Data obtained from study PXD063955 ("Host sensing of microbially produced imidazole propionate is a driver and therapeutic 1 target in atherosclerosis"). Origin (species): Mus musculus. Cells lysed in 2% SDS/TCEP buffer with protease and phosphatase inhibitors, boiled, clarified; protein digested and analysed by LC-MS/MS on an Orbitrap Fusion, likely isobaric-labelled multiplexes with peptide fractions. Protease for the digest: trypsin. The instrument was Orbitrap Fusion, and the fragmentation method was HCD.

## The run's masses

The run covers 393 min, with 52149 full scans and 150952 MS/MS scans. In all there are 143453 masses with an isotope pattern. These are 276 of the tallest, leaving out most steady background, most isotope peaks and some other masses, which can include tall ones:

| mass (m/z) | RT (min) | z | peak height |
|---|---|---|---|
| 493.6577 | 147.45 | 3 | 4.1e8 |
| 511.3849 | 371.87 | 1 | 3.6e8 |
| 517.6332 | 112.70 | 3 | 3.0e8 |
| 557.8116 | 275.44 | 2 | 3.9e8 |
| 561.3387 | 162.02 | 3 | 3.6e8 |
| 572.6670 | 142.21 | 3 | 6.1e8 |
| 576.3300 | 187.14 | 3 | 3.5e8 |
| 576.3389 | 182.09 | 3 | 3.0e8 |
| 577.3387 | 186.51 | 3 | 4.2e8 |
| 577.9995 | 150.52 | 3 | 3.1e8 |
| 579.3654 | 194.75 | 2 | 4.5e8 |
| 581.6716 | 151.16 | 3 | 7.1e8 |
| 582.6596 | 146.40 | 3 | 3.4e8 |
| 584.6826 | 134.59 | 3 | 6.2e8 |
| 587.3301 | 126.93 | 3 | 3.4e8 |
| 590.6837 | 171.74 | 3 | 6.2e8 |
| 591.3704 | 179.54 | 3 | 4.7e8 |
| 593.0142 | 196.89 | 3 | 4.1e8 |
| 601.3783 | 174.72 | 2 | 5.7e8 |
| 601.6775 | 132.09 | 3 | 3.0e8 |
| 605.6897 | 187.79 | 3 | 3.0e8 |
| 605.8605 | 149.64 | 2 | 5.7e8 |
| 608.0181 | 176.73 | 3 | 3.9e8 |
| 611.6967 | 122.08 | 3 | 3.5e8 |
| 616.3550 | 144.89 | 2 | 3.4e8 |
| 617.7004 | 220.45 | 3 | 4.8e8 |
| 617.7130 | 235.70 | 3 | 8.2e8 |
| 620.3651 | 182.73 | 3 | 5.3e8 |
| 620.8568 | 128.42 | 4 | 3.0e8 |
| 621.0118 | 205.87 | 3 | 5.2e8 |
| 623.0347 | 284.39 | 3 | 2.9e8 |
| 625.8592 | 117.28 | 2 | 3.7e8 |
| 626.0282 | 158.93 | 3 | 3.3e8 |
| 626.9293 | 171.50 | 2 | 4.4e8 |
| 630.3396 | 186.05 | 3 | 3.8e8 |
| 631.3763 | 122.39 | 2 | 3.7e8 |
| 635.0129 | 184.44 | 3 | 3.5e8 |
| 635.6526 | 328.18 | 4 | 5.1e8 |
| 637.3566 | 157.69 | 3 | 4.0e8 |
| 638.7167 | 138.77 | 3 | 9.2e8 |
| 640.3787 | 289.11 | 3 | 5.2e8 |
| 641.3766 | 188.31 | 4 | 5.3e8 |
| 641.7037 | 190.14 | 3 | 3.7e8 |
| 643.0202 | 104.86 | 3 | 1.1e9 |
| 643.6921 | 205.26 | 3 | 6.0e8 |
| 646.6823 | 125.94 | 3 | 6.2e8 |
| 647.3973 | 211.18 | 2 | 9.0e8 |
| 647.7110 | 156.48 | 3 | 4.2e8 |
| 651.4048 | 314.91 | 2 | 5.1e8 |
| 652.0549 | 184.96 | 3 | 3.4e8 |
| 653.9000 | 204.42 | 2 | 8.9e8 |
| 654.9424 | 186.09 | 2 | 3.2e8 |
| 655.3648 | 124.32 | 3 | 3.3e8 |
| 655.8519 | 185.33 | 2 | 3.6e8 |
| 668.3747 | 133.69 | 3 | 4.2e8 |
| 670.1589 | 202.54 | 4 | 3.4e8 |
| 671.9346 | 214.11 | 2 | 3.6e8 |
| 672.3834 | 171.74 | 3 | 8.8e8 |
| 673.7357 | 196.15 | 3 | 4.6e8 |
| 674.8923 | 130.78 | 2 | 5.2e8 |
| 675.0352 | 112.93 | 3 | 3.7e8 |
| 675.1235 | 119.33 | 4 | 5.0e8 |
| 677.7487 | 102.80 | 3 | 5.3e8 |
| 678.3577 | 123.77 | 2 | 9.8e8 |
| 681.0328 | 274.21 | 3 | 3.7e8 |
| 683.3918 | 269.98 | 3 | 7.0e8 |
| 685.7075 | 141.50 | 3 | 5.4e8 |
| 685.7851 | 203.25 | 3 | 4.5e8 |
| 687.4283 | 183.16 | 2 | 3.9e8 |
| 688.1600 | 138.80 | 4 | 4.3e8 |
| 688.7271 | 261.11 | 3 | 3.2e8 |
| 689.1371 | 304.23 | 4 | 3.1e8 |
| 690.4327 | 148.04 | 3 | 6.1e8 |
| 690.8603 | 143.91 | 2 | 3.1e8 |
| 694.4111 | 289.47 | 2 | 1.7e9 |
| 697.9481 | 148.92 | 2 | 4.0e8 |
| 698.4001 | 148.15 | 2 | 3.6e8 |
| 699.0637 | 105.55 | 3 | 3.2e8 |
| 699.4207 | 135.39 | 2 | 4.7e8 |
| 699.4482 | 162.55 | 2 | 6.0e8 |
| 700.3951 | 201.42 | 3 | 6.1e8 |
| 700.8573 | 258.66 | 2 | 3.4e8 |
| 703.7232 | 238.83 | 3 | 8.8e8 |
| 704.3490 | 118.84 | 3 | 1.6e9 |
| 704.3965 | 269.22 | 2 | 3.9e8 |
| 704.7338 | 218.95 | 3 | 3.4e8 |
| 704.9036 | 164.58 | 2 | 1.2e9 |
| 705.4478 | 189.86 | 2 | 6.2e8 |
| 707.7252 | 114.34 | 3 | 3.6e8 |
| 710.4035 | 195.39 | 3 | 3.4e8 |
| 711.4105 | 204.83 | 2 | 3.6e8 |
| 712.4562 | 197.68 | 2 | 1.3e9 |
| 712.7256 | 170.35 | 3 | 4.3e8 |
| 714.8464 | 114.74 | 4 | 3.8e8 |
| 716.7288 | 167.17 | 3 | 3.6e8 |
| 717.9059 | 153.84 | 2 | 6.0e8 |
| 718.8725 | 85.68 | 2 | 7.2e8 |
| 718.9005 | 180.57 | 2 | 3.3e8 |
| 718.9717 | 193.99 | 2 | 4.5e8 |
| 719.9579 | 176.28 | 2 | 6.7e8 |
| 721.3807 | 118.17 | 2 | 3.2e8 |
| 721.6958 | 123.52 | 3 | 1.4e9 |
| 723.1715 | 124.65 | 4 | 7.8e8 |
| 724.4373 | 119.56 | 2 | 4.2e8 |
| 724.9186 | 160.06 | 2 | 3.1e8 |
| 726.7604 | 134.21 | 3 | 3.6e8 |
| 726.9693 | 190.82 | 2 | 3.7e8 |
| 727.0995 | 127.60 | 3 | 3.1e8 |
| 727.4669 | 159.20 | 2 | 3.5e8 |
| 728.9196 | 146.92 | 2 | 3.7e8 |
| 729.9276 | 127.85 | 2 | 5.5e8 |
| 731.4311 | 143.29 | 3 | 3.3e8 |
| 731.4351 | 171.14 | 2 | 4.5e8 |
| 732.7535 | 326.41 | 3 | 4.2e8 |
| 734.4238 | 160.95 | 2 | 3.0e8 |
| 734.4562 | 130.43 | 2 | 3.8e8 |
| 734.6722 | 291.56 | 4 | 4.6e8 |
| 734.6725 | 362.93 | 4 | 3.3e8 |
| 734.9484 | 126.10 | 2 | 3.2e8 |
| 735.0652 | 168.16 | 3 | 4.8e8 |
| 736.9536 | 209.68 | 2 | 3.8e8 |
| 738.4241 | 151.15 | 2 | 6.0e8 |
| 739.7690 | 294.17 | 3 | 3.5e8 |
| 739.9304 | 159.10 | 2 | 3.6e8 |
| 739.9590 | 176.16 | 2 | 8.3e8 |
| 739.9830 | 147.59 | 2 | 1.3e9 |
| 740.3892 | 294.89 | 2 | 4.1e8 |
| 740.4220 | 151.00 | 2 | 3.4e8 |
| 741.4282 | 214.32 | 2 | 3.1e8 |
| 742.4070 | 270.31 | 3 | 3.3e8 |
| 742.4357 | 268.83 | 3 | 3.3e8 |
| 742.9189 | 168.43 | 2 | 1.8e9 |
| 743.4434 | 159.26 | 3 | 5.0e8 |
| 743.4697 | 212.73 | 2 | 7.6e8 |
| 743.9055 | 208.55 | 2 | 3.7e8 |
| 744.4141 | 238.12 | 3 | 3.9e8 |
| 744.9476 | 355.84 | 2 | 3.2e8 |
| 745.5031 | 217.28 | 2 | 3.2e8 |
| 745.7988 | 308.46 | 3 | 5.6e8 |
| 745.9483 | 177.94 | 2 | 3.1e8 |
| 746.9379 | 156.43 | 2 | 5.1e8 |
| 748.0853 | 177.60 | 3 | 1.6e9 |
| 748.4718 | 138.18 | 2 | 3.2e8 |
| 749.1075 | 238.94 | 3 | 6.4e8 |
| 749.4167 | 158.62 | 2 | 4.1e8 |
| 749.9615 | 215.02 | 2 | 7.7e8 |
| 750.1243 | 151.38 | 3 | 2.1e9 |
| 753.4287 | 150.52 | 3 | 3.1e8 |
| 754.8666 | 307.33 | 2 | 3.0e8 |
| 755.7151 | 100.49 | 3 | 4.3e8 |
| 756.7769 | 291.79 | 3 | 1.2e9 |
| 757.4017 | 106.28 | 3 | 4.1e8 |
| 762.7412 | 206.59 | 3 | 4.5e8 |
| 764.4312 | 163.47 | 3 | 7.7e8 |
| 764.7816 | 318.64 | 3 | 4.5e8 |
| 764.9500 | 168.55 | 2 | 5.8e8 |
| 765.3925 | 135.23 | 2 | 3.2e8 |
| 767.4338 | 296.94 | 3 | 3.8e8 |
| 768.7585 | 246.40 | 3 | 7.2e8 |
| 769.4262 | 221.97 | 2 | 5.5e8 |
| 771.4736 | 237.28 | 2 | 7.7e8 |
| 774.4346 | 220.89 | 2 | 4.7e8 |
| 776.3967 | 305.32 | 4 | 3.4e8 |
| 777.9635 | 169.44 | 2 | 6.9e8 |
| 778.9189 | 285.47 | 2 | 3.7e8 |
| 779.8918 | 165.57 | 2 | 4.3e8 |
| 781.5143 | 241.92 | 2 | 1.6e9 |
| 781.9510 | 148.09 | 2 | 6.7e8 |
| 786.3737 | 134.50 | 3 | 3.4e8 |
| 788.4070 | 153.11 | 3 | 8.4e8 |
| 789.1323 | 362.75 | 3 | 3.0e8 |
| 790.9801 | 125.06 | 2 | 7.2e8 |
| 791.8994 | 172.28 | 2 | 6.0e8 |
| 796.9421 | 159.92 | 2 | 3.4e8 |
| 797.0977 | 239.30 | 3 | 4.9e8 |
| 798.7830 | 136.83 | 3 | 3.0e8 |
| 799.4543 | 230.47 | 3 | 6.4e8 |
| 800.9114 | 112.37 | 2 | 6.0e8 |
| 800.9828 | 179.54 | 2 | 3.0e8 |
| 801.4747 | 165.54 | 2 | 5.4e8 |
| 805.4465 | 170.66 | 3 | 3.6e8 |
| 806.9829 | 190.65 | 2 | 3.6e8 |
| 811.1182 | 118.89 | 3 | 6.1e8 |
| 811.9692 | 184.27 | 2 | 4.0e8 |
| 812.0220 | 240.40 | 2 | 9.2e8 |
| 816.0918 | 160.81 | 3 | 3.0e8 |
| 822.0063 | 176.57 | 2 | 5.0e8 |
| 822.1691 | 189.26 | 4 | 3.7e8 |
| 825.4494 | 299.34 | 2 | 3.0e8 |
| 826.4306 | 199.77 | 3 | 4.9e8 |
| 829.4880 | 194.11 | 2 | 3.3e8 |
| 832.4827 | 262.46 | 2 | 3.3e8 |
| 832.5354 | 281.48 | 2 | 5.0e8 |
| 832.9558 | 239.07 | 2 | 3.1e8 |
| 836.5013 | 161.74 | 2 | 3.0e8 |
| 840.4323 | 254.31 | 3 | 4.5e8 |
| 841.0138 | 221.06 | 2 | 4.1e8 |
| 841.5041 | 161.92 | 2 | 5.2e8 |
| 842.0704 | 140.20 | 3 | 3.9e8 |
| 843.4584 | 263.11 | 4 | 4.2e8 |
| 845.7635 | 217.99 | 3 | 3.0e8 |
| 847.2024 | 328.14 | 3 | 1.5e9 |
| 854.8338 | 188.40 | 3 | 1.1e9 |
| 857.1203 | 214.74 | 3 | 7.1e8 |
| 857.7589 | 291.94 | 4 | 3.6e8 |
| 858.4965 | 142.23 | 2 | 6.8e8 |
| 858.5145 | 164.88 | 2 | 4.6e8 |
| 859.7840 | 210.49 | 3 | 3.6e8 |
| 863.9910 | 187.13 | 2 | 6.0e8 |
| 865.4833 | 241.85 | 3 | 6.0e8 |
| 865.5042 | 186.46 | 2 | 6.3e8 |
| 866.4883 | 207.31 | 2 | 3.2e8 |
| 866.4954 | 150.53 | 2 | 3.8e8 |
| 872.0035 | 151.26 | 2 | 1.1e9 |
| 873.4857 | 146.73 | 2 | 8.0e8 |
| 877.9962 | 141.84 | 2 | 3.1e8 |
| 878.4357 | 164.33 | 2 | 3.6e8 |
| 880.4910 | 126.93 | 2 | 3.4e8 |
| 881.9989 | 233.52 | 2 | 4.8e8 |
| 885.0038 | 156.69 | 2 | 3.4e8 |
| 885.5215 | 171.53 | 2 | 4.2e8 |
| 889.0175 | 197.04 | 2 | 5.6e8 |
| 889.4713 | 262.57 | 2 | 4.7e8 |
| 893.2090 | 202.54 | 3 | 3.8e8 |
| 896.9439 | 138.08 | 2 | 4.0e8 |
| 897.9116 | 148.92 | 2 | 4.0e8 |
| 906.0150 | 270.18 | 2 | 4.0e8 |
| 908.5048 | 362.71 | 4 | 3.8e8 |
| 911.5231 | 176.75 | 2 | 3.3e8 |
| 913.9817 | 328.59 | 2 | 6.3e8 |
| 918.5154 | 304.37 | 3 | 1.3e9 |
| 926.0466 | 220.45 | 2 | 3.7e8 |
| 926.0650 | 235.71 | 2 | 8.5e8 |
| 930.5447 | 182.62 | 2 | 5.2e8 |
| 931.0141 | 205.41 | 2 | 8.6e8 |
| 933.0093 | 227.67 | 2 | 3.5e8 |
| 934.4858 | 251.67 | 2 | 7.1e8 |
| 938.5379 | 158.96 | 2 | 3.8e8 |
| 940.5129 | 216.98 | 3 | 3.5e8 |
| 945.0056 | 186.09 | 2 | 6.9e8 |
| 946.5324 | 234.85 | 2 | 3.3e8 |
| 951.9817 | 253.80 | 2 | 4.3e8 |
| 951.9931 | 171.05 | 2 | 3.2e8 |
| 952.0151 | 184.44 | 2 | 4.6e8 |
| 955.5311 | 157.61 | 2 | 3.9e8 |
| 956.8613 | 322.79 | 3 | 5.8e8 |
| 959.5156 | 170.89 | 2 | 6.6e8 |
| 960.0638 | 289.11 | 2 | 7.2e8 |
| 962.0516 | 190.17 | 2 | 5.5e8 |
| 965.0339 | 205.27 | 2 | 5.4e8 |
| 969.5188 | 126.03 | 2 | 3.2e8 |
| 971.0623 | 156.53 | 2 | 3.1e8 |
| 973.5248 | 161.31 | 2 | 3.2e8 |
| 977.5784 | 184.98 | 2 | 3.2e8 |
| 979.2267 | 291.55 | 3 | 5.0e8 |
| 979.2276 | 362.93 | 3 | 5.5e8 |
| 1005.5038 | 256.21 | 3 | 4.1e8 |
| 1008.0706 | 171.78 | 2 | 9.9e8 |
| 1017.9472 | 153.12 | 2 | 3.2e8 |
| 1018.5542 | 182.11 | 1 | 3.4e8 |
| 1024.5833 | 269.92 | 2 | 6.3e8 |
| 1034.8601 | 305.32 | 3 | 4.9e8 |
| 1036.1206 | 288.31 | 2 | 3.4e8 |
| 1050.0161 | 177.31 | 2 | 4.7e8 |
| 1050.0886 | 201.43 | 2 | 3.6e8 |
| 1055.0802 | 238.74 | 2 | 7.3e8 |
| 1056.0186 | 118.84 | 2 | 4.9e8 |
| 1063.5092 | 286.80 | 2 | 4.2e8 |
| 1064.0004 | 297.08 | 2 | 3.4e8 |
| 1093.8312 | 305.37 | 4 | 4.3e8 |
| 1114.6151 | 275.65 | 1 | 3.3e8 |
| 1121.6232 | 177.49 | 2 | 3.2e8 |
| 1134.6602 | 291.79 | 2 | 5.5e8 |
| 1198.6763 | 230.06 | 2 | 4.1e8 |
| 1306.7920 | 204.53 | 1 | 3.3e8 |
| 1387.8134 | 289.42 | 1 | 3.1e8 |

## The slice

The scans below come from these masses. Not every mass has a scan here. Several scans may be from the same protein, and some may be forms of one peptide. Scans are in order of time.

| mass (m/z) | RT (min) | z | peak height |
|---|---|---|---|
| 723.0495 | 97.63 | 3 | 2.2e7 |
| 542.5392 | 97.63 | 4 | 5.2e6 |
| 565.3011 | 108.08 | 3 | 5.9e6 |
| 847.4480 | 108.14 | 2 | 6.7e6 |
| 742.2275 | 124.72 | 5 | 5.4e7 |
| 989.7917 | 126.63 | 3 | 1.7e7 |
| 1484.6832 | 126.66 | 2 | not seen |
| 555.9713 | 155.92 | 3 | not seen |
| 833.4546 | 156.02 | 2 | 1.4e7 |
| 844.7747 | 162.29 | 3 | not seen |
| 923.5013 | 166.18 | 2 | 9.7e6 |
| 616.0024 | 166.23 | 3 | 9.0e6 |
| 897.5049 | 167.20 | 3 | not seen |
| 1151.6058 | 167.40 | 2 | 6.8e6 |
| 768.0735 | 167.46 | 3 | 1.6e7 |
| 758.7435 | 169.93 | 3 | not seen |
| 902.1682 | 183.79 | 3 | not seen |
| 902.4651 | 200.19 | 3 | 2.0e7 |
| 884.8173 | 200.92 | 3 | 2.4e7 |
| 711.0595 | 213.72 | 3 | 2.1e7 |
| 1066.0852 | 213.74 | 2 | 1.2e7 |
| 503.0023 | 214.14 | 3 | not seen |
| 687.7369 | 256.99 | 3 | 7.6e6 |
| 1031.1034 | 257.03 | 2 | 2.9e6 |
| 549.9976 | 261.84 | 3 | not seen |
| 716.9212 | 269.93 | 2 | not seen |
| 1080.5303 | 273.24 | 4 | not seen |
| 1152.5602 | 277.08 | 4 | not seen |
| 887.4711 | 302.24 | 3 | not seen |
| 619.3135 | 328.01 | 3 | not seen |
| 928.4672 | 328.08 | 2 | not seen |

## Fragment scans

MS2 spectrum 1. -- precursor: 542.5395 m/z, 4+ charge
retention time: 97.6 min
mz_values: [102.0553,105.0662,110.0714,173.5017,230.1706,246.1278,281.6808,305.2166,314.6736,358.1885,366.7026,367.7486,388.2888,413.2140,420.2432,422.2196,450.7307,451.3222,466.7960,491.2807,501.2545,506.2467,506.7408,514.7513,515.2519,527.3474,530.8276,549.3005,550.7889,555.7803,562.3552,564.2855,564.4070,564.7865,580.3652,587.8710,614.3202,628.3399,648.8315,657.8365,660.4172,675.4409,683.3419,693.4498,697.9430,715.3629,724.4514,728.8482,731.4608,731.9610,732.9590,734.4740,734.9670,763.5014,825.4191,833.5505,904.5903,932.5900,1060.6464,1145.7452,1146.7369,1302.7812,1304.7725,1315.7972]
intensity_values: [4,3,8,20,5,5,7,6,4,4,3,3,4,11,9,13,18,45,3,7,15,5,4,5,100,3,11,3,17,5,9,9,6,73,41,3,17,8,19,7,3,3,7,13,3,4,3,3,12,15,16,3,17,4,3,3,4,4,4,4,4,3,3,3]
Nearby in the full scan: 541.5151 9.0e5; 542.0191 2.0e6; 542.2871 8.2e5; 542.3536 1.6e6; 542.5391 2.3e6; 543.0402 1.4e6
Annotated peaks:
imm(E)	102.0553
imm(H)	110.0714
y2-H2O++	281.6808
tag ion	305.2166
b3++	314.6736
b4++	358.1885
b5-H2O++	413.2140
b1	420.2432
b5++	422.2196
b6++	450.7307
y1	451.3222
b2	491.2807
b7-H2O++	506.2467
b7-NH3++	506.7408
b7++	515.2519
b8-H2O++	555.7803
y2-H2O	562.3552
b8++	564.7865
y2	580.3652
b9++	614.3202
b3	628.3399
b10-H2O++	648.8315
b10++	657.8365
y3-H2O	675.4409
y3	693.4498
b11-H2O++	728.8482
b5-H2O	825.4191
Matches: {"(tmtpro)-DAHSQGEVVSC(cam)LEK(tmtpro)": 0.99}
Source protein: Golgi apparatus protein 1 (Glg1, Q61543)

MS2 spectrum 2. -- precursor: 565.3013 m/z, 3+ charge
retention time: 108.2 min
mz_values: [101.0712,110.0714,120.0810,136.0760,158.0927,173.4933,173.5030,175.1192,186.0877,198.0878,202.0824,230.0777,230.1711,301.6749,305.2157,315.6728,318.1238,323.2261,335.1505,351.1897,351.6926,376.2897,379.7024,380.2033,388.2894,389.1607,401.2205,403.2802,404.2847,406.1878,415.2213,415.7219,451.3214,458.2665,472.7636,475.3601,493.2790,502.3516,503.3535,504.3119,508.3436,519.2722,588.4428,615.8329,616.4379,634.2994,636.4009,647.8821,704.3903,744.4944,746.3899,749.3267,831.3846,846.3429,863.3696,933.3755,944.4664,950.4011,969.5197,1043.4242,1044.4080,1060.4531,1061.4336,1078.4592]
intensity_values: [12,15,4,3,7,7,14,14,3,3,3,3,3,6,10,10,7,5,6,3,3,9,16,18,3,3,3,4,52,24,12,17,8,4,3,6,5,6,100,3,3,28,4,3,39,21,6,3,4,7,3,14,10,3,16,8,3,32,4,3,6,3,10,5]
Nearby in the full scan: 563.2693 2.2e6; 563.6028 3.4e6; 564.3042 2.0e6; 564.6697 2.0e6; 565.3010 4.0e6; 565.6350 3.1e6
Annotated peaks:
imm(Q)	101.0712
y1-NH3	158.0927
y1	175.1192
int SN	202.0824
int ND	230.0777
tag ion	305.2157
y2-NH3	318.1238
y2	335.1505
a1	376.2897
y3-NH3	389.1607
b1	404.2847
y3	406.1878
a2	475.3601
b2	503.3535
y4	519.2722
a3	588.4428
b3	616.4379
y5	634.2994
b4	744.4944
y6	749.3267
y7-NH3	846.3429
y7	863.3696
y8-NH3	933.3755
y8	950.4011
y9-H2O	1060.4531
y9-NH3	1061.4336
y9	1078.4592
Matches: {"(tmtpro)-VVIQSNDDIAC(cam)R": 0.99}
Source protein: Ubiquitin carboxyl-terminal hydrolase 9X (Usp9x, P70398)

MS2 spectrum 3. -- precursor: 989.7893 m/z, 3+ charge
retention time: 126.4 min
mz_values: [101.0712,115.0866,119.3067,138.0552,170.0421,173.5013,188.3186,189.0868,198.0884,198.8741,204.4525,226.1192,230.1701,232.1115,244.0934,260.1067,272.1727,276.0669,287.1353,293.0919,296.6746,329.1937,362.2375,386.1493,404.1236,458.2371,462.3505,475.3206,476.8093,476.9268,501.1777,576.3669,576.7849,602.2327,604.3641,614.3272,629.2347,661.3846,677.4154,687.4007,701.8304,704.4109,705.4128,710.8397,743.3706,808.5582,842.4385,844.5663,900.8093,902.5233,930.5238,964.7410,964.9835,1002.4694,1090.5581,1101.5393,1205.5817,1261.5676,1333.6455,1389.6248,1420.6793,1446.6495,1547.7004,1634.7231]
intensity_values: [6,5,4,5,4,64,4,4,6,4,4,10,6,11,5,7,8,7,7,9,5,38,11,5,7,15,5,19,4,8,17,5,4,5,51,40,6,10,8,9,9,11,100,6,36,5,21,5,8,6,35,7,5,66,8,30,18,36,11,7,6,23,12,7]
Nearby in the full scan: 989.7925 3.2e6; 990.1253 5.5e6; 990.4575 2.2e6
Annotated peaks:
imm(Q)	101.0712
int ST	189.0868
int PQ	226.1192
int C(cam)V-CO	232.1115
int DQ	244.0934
int C(cam)V	260.1067
y2	272.1727
int C(cam)D	276.0669
int TGQ	287.1353
y3	329.1937
b1	362.2375
int PQC(cam)	386.1493
int QC(cam)D	404.1236
y4	458.2371
b2	475.3206
int PQC(cam)D	501.1777
a3	576.3669
b3	604.3641
y6	614.3272
int PQC(cam)DQ	629.2347
a4	677.4154
b4-H2O	687.4007
b4	705.4128
y7	743.3706
y8	842.4385
a6	902.5233
b6	930.5238
y9	1002.4694
b7	1090.5581
y10	1101.5393
b8	1205.5817
y11	1261.5676
b9	1333.6455
y12	1389.6248
b10	1420.6793
y13	1446.6495
y14	1547.7004
y15	1634.7231
Matches: {"(tmtpro)-GIETPQC(cam)DQSTGQC(cam)VC(cam)VEGVEGPR": 0.99}
Source protein: Laminin subunit beta-1 (Lamb1, P02469)

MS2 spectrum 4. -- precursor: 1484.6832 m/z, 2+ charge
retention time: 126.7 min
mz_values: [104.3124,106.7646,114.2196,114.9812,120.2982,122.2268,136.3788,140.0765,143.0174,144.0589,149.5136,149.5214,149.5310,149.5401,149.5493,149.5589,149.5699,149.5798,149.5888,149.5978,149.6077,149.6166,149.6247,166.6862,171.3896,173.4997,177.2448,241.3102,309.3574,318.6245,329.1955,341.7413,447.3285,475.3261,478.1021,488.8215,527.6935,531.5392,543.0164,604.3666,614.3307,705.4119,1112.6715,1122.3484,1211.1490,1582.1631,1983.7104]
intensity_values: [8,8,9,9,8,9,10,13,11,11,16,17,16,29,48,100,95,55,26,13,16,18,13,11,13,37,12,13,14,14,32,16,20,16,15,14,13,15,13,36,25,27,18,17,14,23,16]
Annotated peaks:
y3	329.1955
a2	447.3285
b2	475.3261
b3	604.3666
y6	614.3307
b4	705.4119
Matches: {"(tmtpro)-GIETPQC(cam)DQSTGQC(cam)VC(cam)VEGVEGPR picked at isotope +1": 0.55}
Source protein: Laminin subunit beta-1 (Lamb1, P02469), if the peptide is right

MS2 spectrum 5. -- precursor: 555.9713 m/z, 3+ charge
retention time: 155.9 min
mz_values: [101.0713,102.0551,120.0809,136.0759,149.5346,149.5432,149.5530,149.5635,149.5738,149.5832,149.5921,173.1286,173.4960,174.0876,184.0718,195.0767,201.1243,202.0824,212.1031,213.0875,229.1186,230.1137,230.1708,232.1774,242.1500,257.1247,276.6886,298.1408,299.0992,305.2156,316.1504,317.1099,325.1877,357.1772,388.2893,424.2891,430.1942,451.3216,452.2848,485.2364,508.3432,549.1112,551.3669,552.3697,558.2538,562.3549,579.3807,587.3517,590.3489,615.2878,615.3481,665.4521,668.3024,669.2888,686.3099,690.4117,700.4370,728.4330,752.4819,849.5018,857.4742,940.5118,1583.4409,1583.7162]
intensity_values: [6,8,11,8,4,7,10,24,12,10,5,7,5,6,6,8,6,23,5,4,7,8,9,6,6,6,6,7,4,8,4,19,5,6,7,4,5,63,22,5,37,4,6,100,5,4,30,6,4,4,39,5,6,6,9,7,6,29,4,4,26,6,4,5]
Annotated peaks:
imm(Q)	101.0713
a2	174.0876
b2-H2O	184.0718
b2	202.0824
int GAL	242.1500
int QGA	257.1247
y2++	276.6886
int SDI-H2O	298.1408
b3-H2O	299.0992
tag ion	305.2156
int SDI	316.1504
b3	317.1099
int DIQ	357.1772
b4	430.1942
y1	451.3216
y2	552.3697
b5	558.2538
y3	665.4521
b7-H2O	668.3024
b7-NH3	669.2888
b7	686.3099
y4	752.4819
y5-H2O	849.5018
Matches: {"NSDIQGALDSITK(tmtpro)": 0.99}
Source protein: Laminin subunit beta-1 (Lamb1, P02469)

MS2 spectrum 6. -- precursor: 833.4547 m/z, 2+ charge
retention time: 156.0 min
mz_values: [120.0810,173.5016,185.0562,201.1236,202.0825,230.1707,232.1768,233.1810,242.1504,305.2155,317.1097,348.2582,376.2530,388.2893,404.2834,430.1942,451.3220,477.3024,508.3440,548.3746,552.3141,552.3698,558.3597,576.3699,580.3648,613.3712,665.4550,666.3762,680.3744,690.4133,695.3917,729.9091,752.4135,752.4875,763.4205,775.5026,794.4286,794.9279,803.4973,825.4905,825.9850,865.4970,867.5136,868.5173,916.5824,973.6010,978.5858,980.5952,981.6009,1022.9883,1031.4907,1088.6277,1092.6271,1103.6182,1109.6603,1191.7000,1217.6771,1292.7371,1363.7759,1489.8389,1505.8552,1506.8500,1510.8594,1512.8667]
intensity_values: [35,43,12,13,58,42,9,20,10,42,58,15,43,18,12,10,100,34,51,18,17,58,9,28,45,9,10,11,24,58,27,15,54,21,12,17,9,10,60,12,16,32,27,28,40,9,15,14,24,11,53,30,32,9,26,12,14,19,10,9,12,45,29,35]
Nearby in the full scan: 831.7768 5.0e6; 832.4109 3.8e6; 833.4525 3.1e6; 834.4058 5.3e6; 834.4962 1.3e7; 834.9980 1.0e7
Same neutral mass as scan 5, at another charge and at about the same time. Shared peaks include that scan's b2, b3, b4, y1, y2, y3 and y4.
Annotated peaks:
b2-NH3	185.0562
b2	202.0825
int GAL	242.1504
tag ion	305.2155
b3	317.1097
b4	430.1942
y1	451.3220
y2	552.3698
y3	665.4550
y4	752.4875
y5	867.5136
y5 isotope	868.5173
y6	980.5952
Matches: {"NSDIQGALDSITK(tmtpro)": 0.99}
Source protein: Laminin subunit beta-1 (Lamb1, P02469)

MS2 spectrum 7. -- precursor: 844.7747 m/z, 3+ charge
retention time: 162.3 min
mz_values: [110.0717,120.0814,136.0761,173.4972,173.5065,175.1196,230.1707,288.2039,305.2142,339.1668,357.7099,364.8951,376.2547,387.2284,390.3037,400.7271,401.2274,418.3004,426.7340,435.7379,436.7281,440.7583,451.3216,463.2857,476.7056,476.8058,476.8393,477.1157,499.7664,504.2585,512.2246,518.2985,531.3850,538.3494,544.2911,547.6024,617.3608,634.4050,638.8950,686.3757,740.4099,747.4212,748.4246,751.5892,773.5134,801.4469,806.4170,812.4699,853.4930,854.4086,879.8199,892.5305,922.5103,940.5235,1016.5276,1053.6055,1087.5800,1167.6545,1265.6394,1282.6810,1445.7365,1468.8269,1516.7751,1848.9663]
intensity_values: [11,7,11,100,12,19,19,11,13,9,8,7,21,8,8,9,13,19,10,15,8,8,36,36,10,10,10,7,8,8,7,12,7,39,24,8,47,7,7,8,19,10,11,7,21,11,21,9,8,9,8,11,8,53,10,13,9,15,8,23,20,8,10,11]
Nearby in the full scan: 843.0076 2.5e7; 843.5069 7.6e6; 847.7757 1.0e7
Annotated peaks:
imm(H)	110.0717
imm(Y)	136.0761
y1	175.1196
y2	288.2039
tag ion	305.2142
int SPGP	339.1668
b1	376.2547
b2	463.2857
y9-H2O++	518.2985
y4	538.3494
b4	617.3608
y6	740.4099
b6	801.4469
y7	853.4930
y8-H2O	922.5103
y8	940.5235
b8	1016.5276
y9	1053.6055
b9	1087.5800
y10	1167.6545
y11	1282.6810
y12	1445.7365
y13	1516.7751
Matches: {"(tmtpro)-ASPGPSSQAYDNLSLSDHLLR": 0.99}
Source protein: Ubiquitin carboxyl-terminal hydrolase 9X (Usp9x, P70398)

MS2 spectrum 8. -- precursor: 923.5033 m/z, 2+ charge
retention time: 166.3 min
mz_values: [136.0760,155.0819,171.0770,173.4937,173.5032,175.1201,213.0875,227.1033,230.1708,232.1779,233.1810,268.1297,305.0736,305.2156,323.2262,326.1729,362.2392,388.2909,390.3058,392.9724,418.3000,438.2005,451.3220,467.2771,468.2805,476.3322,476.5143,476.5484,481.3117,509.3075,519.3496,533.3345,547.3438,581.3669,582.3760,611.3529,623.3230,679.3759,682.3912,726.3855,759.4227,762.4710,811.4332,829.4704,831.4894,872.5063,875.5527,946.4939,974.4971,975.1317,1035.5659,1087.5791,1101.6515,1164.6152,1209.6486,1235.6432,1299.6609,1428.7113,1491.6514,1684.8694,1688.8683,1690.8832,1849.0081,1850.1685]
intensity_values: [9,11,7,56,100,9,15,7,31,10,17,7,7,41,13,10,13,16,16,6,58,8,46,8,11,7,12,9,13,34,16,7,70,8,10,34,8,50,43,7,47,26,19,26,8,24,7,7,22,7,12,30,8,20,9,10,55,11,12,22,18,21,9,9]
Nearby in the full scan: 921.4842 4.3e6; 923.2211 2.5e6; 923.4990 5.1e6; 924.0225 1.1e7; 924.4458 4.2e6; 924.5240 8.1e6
Annotated peaks:
imm(Y)	136.0760
int PD	213.0875
int EP	227.1033
tag ion	305.2156
int PDL	326.1729
a1	390.3058
b1	418.3000
y1	451.3220
a2	519.3496
b2	547.3438
y2	611.3529
y3	682.3912
b4	759.4227
y4	811.4332
b5	872.5063
y5	974.4971
b6	1035.5659
y6	1087.5791
b7	1164.6152
b8	1235.6432
y8	1299.6609
y9	1428.7113
Matches: {"(tmtpro)-LEPDLYEAC(cam)K(tmtpro)": 0.99}
Source protein: Golgi apparatus protein 1 (Glg1, Q61543)

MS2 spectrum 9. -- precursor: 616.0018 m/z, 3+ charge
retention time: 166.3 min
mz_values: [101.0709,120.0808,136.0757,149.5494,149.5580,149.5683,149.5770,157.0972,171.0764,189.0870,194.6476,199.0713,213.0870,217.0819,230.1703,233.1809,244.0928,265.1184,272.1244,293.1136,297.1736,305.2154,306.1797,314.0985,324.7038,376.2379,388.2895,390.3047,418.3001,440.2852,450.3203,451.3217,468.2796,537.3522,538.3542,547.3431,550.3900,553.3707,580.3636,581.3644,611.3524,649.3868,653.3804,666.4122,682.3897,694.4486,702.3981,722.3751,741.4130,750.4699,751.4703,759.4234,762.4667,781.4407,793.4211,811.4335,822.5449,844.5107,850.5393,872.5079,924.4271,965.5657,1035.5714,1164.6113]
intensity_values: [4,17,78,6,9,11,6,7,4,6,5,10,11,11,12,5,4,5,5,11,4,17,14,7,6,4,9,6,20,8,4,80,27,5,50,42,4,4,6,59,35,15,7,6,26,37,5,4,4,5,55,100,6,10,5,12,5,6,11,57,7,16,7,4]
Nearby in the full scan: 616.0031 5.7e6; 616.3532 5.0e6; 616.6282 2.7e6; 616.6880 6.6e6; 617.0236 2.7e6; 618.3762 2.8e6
The same neutral mass as scan 8, at another charge and at about the same time. Shared peaks include that scan's b4, b5, b6, b7, y1, y2, y3 and y4.
Annotated peaks:
imm(Y)	136.0757
int PD	213.0870
int YE-CO	265.1184
int YE	293.1136
tag ion	305.2154
y2++	306.1797
a1	390.3047
b1	418.3001
y1	451.3217
b2	547.3431
y2	611.3524
y3	682.3897
b4-H2O	741.4130
b4	759.4234
y4-H2O	793.4211
y4	811.4335
a5	844.5107
b5	872.5079
b6	1035.5714
b7	1164.6113
Matches: {"(tmtpro)-LEPDLYEAC(cam)K(tmtpro)": 0.99}
Source protein: Golgi apparatus protein 1 (Glg1, Q61543)

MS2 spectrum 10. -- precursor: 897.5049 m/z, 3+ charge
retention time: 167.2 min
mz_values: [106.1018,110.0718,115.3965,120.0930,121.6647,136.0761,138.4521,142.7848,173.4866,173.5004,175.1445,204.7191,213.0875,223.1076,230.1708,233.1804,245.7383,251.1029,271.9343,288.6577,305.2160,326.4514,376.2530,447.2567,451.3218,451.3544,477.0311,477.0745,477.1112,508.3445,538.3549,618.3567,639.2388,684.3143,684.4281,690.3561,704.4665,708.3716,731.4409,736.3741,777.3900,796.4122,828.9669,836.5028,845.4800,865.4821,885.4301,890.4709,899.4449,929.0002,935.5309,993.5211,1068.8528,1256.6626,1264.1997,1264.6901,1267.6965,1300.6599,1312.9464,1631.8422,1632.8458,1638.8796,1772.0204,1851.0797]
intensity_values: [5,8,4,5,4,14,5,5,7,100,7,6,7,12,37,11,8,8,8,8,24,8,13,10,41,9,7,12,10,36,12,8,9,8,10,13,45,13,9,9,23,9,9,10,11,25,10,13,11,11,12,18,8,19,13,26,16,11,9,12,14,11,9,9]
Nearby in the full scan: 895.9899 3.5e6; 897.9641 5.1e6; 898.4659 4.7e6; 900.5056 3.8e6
Annotated peaks:
tag ion	305.2160
y1	451.3218
y2	508.3445
b7++	684.4281
y4	704.4665
b9++	828.9669
b11++	929.0002
b6	935.5309
b12++	993.5211
b9-H2O	1638.8796
Matches: {"(tmtpro)-STISEIK(tmtpro)EC(cam)AEEPVGK(tmtpro) picked at isotope +1": 0.85}
Source protein: Golgi apparatus protein 1 (Glg1, Q61543)

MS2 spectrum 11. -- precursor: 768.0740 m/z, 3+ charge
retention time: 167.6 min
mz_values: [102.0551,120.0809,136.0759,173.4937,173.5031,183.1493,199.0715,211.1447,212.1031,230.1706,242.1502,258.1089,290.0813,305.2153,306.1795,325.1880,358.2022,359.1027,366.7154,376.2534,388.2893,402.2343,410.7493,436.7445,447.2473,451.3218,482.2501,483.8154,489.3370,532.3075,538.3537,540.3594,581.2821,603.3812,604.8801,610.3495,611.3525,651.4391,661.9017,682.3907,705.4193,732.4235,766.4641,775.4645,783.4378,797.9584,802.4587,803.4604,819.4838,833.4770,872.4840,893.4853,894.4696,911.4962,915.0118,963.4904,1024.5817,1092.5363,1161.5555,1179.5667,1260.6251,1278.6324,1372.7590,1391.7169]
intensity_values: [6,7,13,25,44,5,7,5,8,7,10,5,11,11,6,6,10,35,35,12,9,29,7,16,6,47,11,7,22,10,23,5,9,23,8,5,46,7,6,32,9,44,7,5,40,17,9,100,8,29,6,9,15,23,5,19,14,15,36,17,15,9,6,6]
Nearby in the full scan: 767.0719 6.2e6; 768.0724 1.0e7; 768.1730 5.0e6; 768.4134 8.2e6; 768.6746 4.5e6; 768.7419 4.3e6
Annotated peaks:
imm(E)	102.0551
int IQ	242.1502
int C(cam)E	290.0813
tag ion	305.2153
y2++	306.1795
b1	376.2534
y5-H2O++	447.2473
y1	451.3218
b2	489.3370
b3	603.3812
y2	611.3525
y3	682.3907
b4	732.4235
a5	775.4645
y4	783.4378
b5	803.4604
y5-H2O	893.4853
y5-NH3	894.4696
y5	911.4962
b6	963.4904
y6	1024.5817
b7	1092.5363
b8-H2O	1161.5555
b8	1179.5667
b9-H2O	1260.6251
b9	1278.6324
b10	1391.7169
Matches: {"(tmtpro)-ALNEAC(cam)ESVIQTAC(cam)K(tmtpro)": 0.99}
Source protein: Golgi apparatus protein 1 (Glg1, Q61543)

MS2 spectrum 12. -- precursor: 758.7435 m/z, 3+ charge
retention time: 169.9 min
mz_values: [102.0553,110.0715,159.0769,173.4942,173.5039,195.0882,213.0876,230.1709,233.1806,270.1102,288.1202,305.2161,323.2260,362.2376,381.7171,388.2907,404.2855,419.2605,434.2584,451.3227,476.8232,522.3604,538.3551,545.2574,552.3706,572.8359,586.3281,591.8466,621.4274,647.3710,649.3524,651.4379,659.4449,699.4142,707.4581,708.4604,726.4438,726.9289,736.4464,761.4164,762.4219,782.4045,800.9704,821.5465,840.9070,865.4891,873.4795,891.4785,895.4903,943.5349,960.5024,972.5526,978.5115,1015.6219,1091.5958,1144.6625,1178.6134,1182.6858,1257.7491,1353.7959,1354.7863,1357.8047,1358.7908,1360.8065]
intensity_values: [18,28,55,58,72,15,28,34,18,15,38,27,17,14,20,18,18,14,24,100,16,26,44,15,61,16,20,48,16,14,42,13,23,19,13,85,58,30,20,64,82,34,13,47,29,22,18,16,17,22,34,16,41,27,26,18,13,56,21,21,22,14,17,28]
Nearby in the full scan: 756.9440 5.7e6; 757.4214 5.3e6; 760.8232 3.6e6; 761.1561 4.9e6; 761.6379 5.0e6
Annotated peaks:
imm(E)	102.0553
imm(H)	110.0715
b2	159.0769
b3-H2O	270.1102
b3	288.1202
tag ion	305.2161
y1	451.3227
b6	545.2574
y2	552.3706
y8++	572.8359
y3	651.4379
y4	708.4604
y11++	736.4464
y12++	800.9704
y5	821.5465
y13++	865.4891
y15++	943.5349
y7	1015.6219
y8	1144.6625
y9	1257.7491
y10-NH3	1353.7959
Matches: {"TGETGVEETILEGHLGVTK(tmtpro)": 0.99}
Source protein: Ubiquitin carboxyl-terminal hydrolase 9X (Usp9x, P70398)

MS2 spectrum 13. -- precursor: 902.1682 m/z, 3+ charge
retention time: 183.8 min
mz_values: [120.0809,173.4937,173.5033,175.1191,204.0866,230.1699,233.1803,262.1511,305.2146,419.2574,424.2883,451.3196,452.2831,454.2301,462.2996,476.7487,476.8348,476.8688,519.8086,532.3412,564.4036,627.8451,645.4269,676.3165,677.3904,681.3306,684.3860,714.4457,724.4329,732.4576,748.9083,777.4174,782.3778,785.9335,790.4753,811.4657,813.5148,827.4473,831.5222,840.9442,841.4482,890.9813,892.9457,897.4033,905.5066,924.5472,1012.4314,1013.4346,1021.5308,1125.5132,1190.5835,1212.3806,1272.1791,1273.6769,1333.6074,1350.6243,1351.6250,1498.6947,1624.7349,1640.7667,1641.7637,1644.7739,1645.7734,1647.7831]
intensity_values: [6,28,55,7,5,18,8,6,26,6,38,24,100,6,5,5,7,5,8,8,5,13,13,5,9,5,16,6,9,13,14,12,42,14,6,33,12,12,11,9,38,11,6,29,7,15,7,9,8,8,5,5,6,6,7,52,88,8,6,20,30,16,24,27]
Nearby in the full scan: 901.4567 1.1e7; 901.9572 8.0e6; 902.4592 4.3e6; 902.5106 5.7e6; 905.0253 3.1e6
Annotated peaks:
tag ion	305.2146
y1	451.3196
b4++	519.8086
y2	564.4036
b6++	627.8451
b7++	684.3860
y3	724.4329
b8++	748.9083
b9++	777.4174
y4	811.4657
b10++	841.4482
b11++	890.9813
y5	924.5472
Matches: {"(tmtpro)-AK(tmtpro)DDSELEGQVISC(cam)LK(tmtpro)": 0.90}
Source protein: Golgi apparatus protein 1 (Glg1, Q61543)
Likely co-fragmented peptide: (tmtpro)-FPQLDDTSFANSR (2+), giving y1 175.1191, y2 262.1511, b3 677.3904, y6 681.3306, y7 782.3778, b4 790.4753, y8 897.4033, b5 905.5066, y9 1012.4314, y10 1125.5132, y12 1350.6243

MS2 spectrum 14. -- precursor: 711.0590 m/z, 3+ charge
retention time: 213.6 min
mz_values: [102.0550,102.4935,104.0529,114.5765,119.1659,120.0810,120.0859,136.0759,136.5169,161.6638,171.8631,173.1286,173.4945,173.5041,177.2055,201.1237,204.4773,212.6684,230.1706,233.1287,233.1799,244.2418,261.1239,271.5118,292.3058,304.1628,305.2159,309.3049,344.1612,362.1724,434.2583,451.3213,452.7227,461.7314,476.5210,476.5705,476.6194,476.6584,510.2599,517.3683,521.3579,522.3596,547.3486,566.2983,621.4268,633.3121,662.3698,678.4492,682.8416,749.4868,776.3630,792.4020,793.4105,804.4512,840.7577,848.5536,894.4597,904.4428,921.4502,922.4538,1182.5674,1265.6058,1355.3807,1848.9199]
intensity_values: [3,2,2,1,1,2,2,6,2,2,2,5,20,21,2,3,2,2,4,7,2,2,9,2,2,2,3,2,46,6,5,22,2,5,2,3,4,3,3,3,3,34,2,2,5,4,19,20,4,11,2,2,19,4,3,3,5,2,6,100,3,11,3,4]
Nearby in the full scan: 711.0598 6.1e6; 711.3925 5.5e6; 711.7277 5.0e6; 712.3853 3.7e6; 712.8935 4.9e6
Annotated peaks:
imm(E)	102.0550
imm(M)	104.0529
imm(Y)	136.0759
int TV-CO	173.1286
int TV	201.1237
int PY-CO	233.1287
int PY	261.1239
tag ion	305.2159
int PYT-H2O	344.1612
int PYT	362.1724
b1	434.2583
y1	451.3213
y2	522.3596
y3	621.4268
b3	662.3698
y4	678.4492
y5	749.4868
b4	793.4105
y6	848.5536
a5	894.4597
b5-H2O	904.4428
b5	922.4538
b7	1182.5674
b8-H2O	1265.6058
Matches: {"(tmtpro)-ELDMEPYTVAGVAK(tmtpro)": 0.99}
Source protein: Ubiquitin carboxyl-terminal hydrolase 9X (Usp9x, P70398)

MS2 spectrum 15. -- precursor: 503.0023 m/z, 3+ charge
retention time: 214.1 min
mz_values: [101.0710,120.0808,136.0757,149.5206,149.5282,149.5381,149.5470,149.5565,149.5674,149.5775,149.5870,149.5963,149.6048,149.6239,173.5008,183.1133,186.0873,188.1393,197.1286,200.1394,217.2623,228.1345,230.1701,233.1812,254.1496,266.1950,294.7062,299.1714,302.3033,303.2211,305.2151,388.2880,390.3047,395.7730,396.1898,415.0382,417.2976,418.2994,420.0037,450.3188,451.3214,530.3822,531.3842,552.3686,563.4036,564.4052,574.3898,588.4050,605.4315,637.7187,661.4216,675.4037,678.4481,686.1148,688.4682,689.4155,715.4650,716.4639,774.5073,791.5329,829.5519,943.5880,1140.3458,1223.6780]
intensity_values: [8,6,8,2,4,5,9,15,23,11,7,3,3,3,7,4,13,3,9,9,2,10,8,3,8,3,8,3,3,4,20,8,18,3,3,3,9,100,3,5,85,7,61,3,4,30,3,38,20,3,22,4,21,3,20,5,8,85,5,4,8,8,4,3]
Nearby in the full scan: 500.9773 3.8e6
Annotated peaks:
imm(Q)	101.0710
int GQ	186.0873
int LN-CO	200.1394
int LN	228.1345
int IGQ	299.1714
tag ion	305.2151
a1	390.3047
b1	418.2994
y1	451.3214
b2	531.3842
y2	564.4052
b3	588.4050
y3-NH3	661.4216
y3	678.4481
a4	688.4682
b4	716.4639
y4-NH3	774.5073
y4	791.5329
b5	829.5519
b6	943.5880
Matches: {"(tmtpro)-LIGQLNLK(tmtpro)": 0.99}
Source protein: Ubiquitin carboxyl-terminal hydrolase 9X (Usp9x, P70398)

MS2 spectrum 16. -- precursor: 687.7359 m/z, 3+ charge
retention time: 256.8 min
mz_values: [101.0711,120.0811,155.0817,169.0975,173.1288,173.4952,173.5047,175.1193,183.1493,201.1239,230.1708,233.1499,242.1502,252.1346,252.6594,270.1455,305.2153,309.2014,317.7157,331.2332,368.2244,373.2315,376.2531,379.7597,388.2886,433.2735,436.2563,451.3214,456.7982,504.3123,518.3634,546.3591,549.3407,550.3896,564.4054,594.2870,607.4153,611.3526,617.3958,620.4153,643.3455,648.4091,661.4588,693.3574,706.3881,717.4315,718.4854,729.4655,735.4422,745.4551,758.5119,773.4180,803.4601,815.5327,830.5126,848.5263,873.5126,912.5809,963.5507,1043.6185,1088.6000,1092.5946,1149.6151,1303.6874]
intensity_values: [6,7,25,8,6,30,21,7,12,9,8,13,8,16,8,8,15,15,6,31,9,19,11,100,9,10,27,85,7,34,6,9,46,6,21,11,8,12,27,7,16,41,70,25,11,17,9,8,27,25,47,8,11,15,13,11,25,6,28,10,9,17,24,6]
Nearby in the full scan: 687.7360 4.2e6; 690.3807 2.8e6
Annotated peaks:
int GP	155.0817
int SL-CO	173.1288
int SL	201.1239
int PGP	252.1346
tag ion	305.2153
y3++	331.2332
y4++	379.7597
b1	436.2563
y1	451.3214
y6++	456.7982
b2	549.3407
y2	564.4054
a3	620.4153
b3	648.4091
y3	661.4588
b4-H2O	717.4315
b4	735.4422
y4	758.5119
y5	815.5327
b5-H2O	830.5126
b5	848.5263
y6	912.5809
b6	963.5507
b7	1092.5946
b8	1149.6151
b10	1303.6874
Matches: {"(tmtpro)-MLVSLDEGPGPPIK(tmtpro)": 0.99}
Source protein: Ubiquitin carboxyl-terminal hydrolase 9X (Usp9x, P70398)

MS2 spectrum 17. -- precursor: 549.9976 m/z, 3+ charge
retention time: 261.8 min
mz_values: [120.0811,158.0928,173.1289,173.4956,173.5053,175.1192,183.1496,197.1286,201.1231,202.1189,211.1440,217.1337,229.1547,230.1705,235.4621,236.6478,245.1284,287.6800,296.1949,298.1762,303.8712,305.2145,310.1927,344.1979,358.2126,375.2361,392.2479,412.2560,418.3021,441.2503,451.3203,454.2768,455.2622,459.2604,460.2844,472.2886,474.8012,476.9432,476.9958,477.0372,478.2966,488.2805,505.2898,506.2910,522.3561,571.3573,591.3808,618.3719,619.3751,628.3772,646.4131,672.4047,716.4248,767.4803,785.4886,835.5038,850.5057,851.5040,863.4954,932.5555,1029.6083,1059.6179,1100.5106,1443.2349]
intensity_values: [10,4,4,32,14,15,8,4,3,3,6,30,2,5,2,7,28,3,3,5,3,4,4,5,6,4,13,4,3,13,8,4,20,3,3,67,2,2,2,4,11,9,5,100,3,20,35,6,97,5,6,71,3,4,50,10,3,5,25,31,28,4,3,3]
Annotated peaks:
y1-NH3	158.0928
y1	175.1192
tag ion	305.2145
b1	392.2479
a3	478.2966
b3-H2O	488.2805
b3	506.2910
a4	591.3808
b4	619.3751
b5	716.4248
y8	932.5555
y9	1029.6083
Matches: {"(tmtpro)-SGGLPLVLSMLTR": 0.45}
Source protein: Ubiquitin carboxyl-terminal hydrolase 9X (Usp9x, P70398), if the peptide is right

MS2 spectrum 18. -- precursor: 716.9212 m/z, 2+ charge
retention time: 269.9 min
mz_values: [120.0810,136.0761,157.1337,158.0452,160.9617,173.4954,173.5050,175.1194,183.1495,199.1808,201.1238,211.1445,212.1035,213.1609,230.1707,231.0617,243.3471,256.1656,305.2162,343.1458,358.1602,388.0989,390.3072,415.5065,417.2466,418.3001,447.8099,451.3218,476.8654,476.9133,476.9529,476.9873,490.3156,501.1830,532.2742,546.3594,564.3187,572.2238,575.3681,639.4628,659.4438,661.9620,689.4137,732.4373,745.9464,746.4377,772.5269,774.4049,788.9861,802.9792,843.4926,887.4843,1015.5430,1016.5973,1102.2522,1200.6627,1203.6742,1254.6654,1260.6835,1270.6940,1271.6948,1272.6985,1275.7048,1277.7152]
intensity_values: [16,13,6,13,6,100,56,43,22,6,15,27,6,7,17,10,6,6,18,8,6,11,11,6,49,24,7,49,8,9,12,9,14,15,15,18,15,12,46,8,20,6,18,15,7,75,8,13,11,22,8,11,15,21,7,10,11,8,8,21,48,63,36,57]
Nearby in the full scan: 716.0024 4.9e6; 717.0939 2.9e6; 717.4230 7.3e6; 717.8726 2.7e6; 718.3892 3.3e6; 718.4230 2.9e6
Annotated peaks:
y1	175.1194
tag ion	305.2162
a1	390.3072
y3	417.2466
b1	418.3001
y4	532.2742
b2	546.3594
b3	659.4438
b4	772.5269
y6	774.4049
y7	887.4843
y8	1015.5430
b6	1016.5973
Matches: {"(tmtpro)-LQLLEDLER": 0.99}
Source protein: Laminin subunit beta-1 (Lamb1, P02469)

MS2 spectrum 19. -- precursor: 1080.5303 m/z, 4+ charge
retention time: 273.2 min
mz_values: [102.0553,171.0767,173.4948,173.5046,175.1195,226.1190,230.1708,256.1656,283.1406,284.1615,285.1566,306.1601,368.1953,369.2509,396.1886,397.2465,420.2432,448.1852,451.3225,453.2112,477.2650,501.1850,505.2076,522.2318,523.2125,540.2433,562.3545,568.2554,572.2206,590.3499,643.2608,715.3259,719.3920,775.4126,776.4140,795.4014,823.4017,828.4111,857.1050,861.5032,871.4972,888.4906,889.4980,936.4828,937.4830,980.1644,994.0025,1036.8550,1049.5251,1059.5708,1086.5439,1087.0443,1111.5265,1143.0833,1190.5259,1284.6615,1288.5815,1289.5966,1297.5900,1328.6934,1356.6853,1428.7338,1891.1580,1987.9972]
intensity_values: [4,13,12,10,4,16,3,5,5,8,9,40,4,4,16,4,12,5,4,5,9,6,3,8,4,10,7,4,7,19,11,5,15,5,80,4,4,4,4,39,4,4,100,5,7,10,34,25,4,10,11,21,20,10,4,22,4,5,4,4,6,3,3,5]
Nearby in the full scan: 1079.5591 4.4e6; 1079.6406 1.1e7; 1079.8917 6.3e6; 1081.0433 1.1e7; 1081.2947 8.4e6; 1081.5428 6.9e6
Annotated peaks: no assignments
Matches: unknown

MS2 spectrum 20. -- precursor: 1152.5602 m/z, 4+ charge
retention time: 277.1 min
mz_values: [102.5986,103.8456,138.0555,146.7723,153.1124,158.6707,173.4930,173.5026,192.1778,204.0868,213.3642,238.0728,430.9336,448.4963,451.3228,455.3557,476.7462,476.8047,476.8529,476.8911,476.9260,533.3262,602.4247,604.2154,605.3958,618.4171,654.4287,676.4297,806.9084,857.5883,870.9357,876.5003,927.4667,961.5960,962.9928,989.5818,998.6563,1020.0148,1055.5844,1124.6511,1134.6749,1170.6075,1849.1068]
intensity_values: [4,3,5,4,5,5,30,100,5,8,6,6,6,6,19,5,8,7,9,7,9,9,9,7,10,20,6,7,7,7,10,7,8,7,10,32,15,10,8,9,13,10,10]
Annotated peaks:
y1	451.3228
b2	533.3262
b12++	870.9357
b13++	927.4667
b14++	962.9928
b15++	1020.0148
Matches: {"(tmtpro)-LDPQLQLHC(cam)SDEIANLC(cam)AEEAAAQEQTGQVEEC(cam)LK(tmtpro) picked at isotope +1": 0.15, "(tmtpro)-LDPQLQLHC(cam)SDEIANLC(cam)AEEAAAQ(deam)EQTGQVEEC(cam)LK(tmtpro)": 0.15, "(tmtpro)-LDPQLQLHC(cam)SDEIANLC(cam)AEEAAAQEQ(deam)TGQVEEC(cam)LK(tmtpro)": 0.15, "(tmtpro)-LDPQLQLHC(cam)SDEIANLC(cam)AEEAAAQEQTGQ(deam)VEEC(cam)LK(tmtpro)": 0.10}
The extra dalton could be deamidation or an isotope peak.
Source protein: Golgi apparatus protein 1 (Glg1, Q61543), if the peptide is right

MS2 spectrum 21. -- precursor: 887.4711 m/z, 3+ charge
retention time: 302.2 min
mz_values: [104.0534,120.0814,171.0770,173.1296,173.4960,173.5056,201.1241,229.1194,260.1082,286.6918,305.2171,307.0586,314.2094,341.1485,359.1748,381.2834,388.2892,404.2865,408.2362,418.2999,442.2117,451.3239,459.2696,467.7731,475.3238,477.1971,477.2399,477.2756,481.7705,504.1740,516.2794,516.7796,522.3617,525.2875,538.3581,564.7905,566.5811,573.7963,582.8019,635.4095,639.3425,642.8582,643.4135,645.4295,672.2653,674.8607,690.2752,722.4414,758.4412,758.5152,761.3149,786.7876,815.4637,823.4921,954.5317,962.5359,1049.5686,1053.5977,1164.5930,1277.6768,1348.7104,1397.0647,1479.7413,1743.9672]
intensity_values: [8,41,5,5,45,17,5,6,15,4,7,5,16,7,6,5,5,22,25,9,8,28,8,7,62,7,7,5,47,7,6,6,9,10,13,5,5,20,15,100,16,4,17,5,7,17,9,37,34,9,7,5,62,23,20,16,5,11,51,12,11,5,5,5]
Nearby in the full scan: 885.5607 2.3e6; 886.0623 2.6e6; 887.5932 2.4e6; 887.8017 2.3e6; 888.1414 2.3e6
Annotated peaks:
imm(M)	104.0534
imm(F)	120.0814
int DL-CO	201.1241
int DL	229.1194
int MQ	260.1082
tag ion	305.2171
int PADG	341.1485
int MQV	359.1748
b1	404.2865
y1	451.3239
b2	475.3238
y2	538.3581
y3	635.4095
b4	643.4135
y4	722.4414
b5	758.4412
b6	815.4637
y5	823.4921
y6	954.5317
b7	962.5359
b8	1049.5686
y7	1053.5977
b9	1164.5930
b10	1277.6768
b11	1348.7104
Matches: {"(tmtpro)-VAPADGFSDLAMQVMTSPSK(tmtpro)": 0.99}
Source protein: Golgi apparatus protein 1 (Glg1, Q61543)

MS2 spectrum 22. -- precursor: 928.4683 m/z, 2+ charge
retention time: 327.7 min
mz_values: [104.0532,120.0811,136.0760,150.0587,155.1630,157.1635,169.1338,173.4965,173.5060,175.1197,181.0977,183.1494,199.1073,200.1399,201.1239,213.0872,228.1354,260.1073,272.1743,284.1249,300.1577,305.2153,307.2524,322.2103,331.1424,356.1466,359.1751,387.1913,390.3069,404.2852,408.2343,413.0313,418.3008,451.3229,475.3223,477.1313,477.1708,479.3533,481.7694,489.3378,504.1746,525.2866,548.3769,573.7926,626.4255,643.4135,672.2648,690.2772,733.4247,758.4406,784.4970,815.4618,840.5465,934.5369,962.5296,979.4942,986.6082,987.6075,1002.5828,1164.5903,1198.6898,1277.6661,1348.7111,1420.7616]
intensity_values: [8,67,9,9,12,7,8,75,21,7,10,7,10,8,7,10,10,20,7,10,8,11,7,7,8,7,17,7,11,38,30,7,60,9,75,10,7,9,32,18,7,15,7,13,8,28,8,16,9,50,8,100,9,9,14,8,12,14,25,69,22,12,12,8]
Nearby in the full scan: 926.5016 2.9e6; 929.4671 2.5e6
Relative to scan 21, the neutral mass is about 804.47 Da lighter. The peaks in common include scan 21's b2, b4, b5, b6, b7, b9, b10 and b11. Shifted by that mass: scan 21's y6 to 150.0587 (y1 here).
Annotated peaks:
imm(M)	104.0532
imm(F)	120.0811
y1	150.0587
int QV-CO	200.1399
int QV	228.1354
int MQ	260.1073
int PAD	284.1249
int DLA	300.1577
tag ion	305.2153
int AMQ	331.1424
y3-H2O	359.1751
int SDLA	387.1913
b1	404.2852
b2	475.3223
b4	643.4135
b5	758.4406
b6	815.4618
a7	934.5369
b7	962.5296
b9	1164.5903
b10	1277.6661
b11	1348.7111
Matches: {"(tmtpro)-VAPADGFSDLAMQVM": 0.99}
Source protein: Golgi apparatus protein 1 (Glg1, Q61543)

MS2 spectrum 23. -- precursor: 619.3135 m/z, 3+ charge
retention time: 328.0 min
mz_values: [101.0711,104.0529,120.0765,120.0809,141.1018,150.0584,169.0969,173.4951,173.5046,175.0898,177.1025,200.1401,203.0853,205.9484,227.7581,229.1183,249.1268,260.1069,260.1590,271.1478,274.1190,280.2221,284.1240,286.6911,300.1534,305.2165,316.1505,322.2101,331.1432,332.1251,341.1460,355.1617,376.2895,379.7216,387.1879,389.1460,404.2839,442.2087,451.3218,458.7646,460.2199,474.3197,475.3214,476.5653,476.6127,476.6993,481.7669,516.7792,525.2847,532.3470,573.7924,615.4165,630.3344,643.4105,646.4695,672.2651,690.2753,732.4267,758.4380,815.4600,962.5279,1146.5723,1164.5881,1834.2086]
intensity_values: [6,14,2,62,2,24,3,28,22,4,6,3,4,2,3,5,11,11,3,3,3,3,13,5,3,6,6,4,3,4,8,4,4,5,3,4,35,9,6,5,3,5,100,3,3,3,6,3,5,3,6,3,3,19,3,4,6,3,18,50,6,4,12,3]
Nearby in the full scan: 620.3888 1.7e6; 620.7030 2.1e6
Same neutral mass as scan 22, at another charge and at about the same time. Shared peaks include scan 22's b1, b2, b4, b5, b6, b7, b9 and y1.
Annotated peaks:
imm(Q)	101.0711
imm(M)	104.0529
imm(F)	120.0809
int AP-CO	141.1018
y1	150.0584
int AP	169.0969
int AM-CO	175.0898
int AM	203.0853
int DL	229.1183
y2	249.1268
int MQ	260.1069
int PAD	284.1240
int DLA	300.1534
tag ion	305.2165
int SDL	316.1505
int AMQ	331.1432
int PADG	341.1460
int APAD	355.1617
a1	376.2895
int SDLA	387.1879
b1	404.2839
b2	475.3214
a4	615.4165
b4	643.4105
b5	758.4380
b6	815.4600
b7	962.5279
b9-H2O	1146.5723
b9	1164.5881
Matches: {"(tmtpro)-VAPADGFSDLAMQVM": 0.99}
Source protein: Golgi apparatus protein 1 (Glg1, Q61543)

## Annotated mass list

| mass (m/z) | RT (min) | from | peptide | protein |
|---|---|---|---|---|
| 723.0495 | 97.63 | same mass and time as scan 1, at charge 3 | (tmtpro)-DAHSQGEVVSC(cam)LEK(tmtpro) | Glg1 |
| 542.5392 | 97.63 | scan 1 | (tmtpro)-DAHSQGEVVSC(cam)LEK(tmtpro) | Glg1 |
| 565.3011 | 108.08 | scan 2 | (tmtpro)-VVIQSNDDIAC(cam)R | Usp9x |
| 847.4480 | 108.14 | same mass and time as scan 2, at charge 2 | (tmtpro)-VVIQSNDDIAC(cam)R | Usp9x |
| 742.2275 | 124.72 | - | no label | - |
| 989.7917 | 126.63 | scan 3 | (tmtpro)-GIETPQC(cam)DQSTGQC(cam)VC(cam)VEGVEGPR | Lamb1 |
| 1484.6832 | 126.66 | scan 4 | (tmtpro)-GIETPQC(cam)DQSTGQC(cam)VC(cam)VEGVEGPR picked at isotope +1 (uncertain) | Lamb1, if the peptide is right |
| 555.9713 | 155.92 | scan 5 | NSDIQGALDSITK(tmtpro) | Lamb1 |
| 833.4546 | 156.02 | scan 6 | NSDIQGALDSITK(tmtpro) | Lamb1 |
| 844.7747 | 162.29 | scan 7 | (tmtpro)-ASPGPSSQAYDNLSLSDHLLR | Usp9x |
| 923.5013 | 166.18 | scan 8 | (tmtpro)-LEPDLYEAC(cam)K(tmtpro) | Glg1 |
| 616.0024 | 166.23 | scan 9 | (tmtpro)-LEPDLYEAC(cam)K(tmtpro) | Glg1 |
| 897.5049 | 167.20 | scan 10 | (tmtpro)-STISEIK(tmtpro)EC(cam)AEEPVGK(tmtpro) picked at isotope +1 | Glg1 |
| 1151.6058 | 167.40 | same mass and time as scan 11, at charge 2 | (tmtpro)-ALNEAC(cam)ESVIQTAC(cam)K(tmtpro) | Glg1 |
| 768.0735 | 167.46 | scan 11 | (tmtpro)-ALNEAC(cam)ESVIQTAC(cam)K(tmtpro) | Glg1 |
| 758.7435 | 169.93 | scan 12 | TGETGVEETILEGHLGVTK(tmtpro) | Usp9x |
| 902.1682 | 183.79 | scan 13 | (tmtpro)-AK(tmtpro)DDSELEGQVISC(cam)LK(tmtpro) | Glg1 |
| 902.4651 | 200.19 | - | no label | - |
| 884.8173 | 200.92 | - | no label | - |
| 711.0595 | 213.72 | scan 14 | (tmtpro)-ELDMEPYTVAGVAK(tmtpro) | Usp9x |
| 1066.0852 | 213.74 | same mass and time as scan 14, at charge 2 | (tmtpro)-ELDMEPYTVAGVAK(tmtpro) | Usp9x |
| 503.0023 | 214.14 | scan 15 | (tmtpro)-LIGQLNLK(tmtpro) | Usp9x |
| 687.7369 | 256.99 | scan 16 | (tmtpro)-MLVSLDEGPGPPIK(tmtpro) | Usp9x |
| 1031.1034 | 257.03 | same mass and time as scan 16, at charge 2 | (tmtpro)-MLVSLDEGPGPPIK(tmtpro) | Usp9x |
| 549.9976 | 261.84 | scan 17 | (tmtpro)-SGGLPLVLSMLTR (only a guess) | Usp9x, if the peptide is right |
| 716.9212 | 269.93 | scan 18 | (tmtpro)-LQLLEDLER | Lamb1 |
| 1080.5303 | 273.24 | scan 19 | no label | - |
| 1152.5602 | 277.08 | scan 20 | (tmtpro)-LDPQLQLHC(cam)SDEIANLC(cam)AEEAAAQEQTGQVEEC(cam)LK(tmtpro) picked at isotope +1 (only a guess) | Glg1, if the peptide is right |
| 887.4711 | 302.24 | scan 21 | (tmtpro)-VAPADGFSDLAMQVMTSPSK(tmtpro) | Glg1 |
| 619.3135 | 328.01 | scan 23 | (tmtpro)-VAPADGFSDLAMQVM | Glg1 |
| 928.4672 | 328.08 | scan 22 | (tmtpro)-VAPADGFSDLAMQVM | Glg1 |

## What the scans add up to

- Scans 1, 8, 9, 10, 11, 13, 21, 22 and 23: 7 peptides of Golgi apparatus protein 1 (Glg1, Q61543). These scans cover residues 178-193, 255-268, 498-512, 814-823, 953-968 and 1121-1140 of its 1175 residues. Scan 20 may belong here too.
- Scans 2, 7, 12, 14, 15 and 16: 6 peptides of Ubiquitin carboxyl-terminal hydrolase 9X (Usp9x, P70398). These scans cover residues 777-788, 949-956, 1417-1435, 1821-1834, 2138-2158 and 2206-2219 of its 2559 residues. Scan 17 may belong here too.
- Scans 3, 5, 6 and 18: 3 peptides of Laminin subunit beta-1 (Lamb1, P02469). These scans cover residues 1138-1161, 1311-1323 and 1737-1745 of its 1786 residues. Scan 4 may belong here too.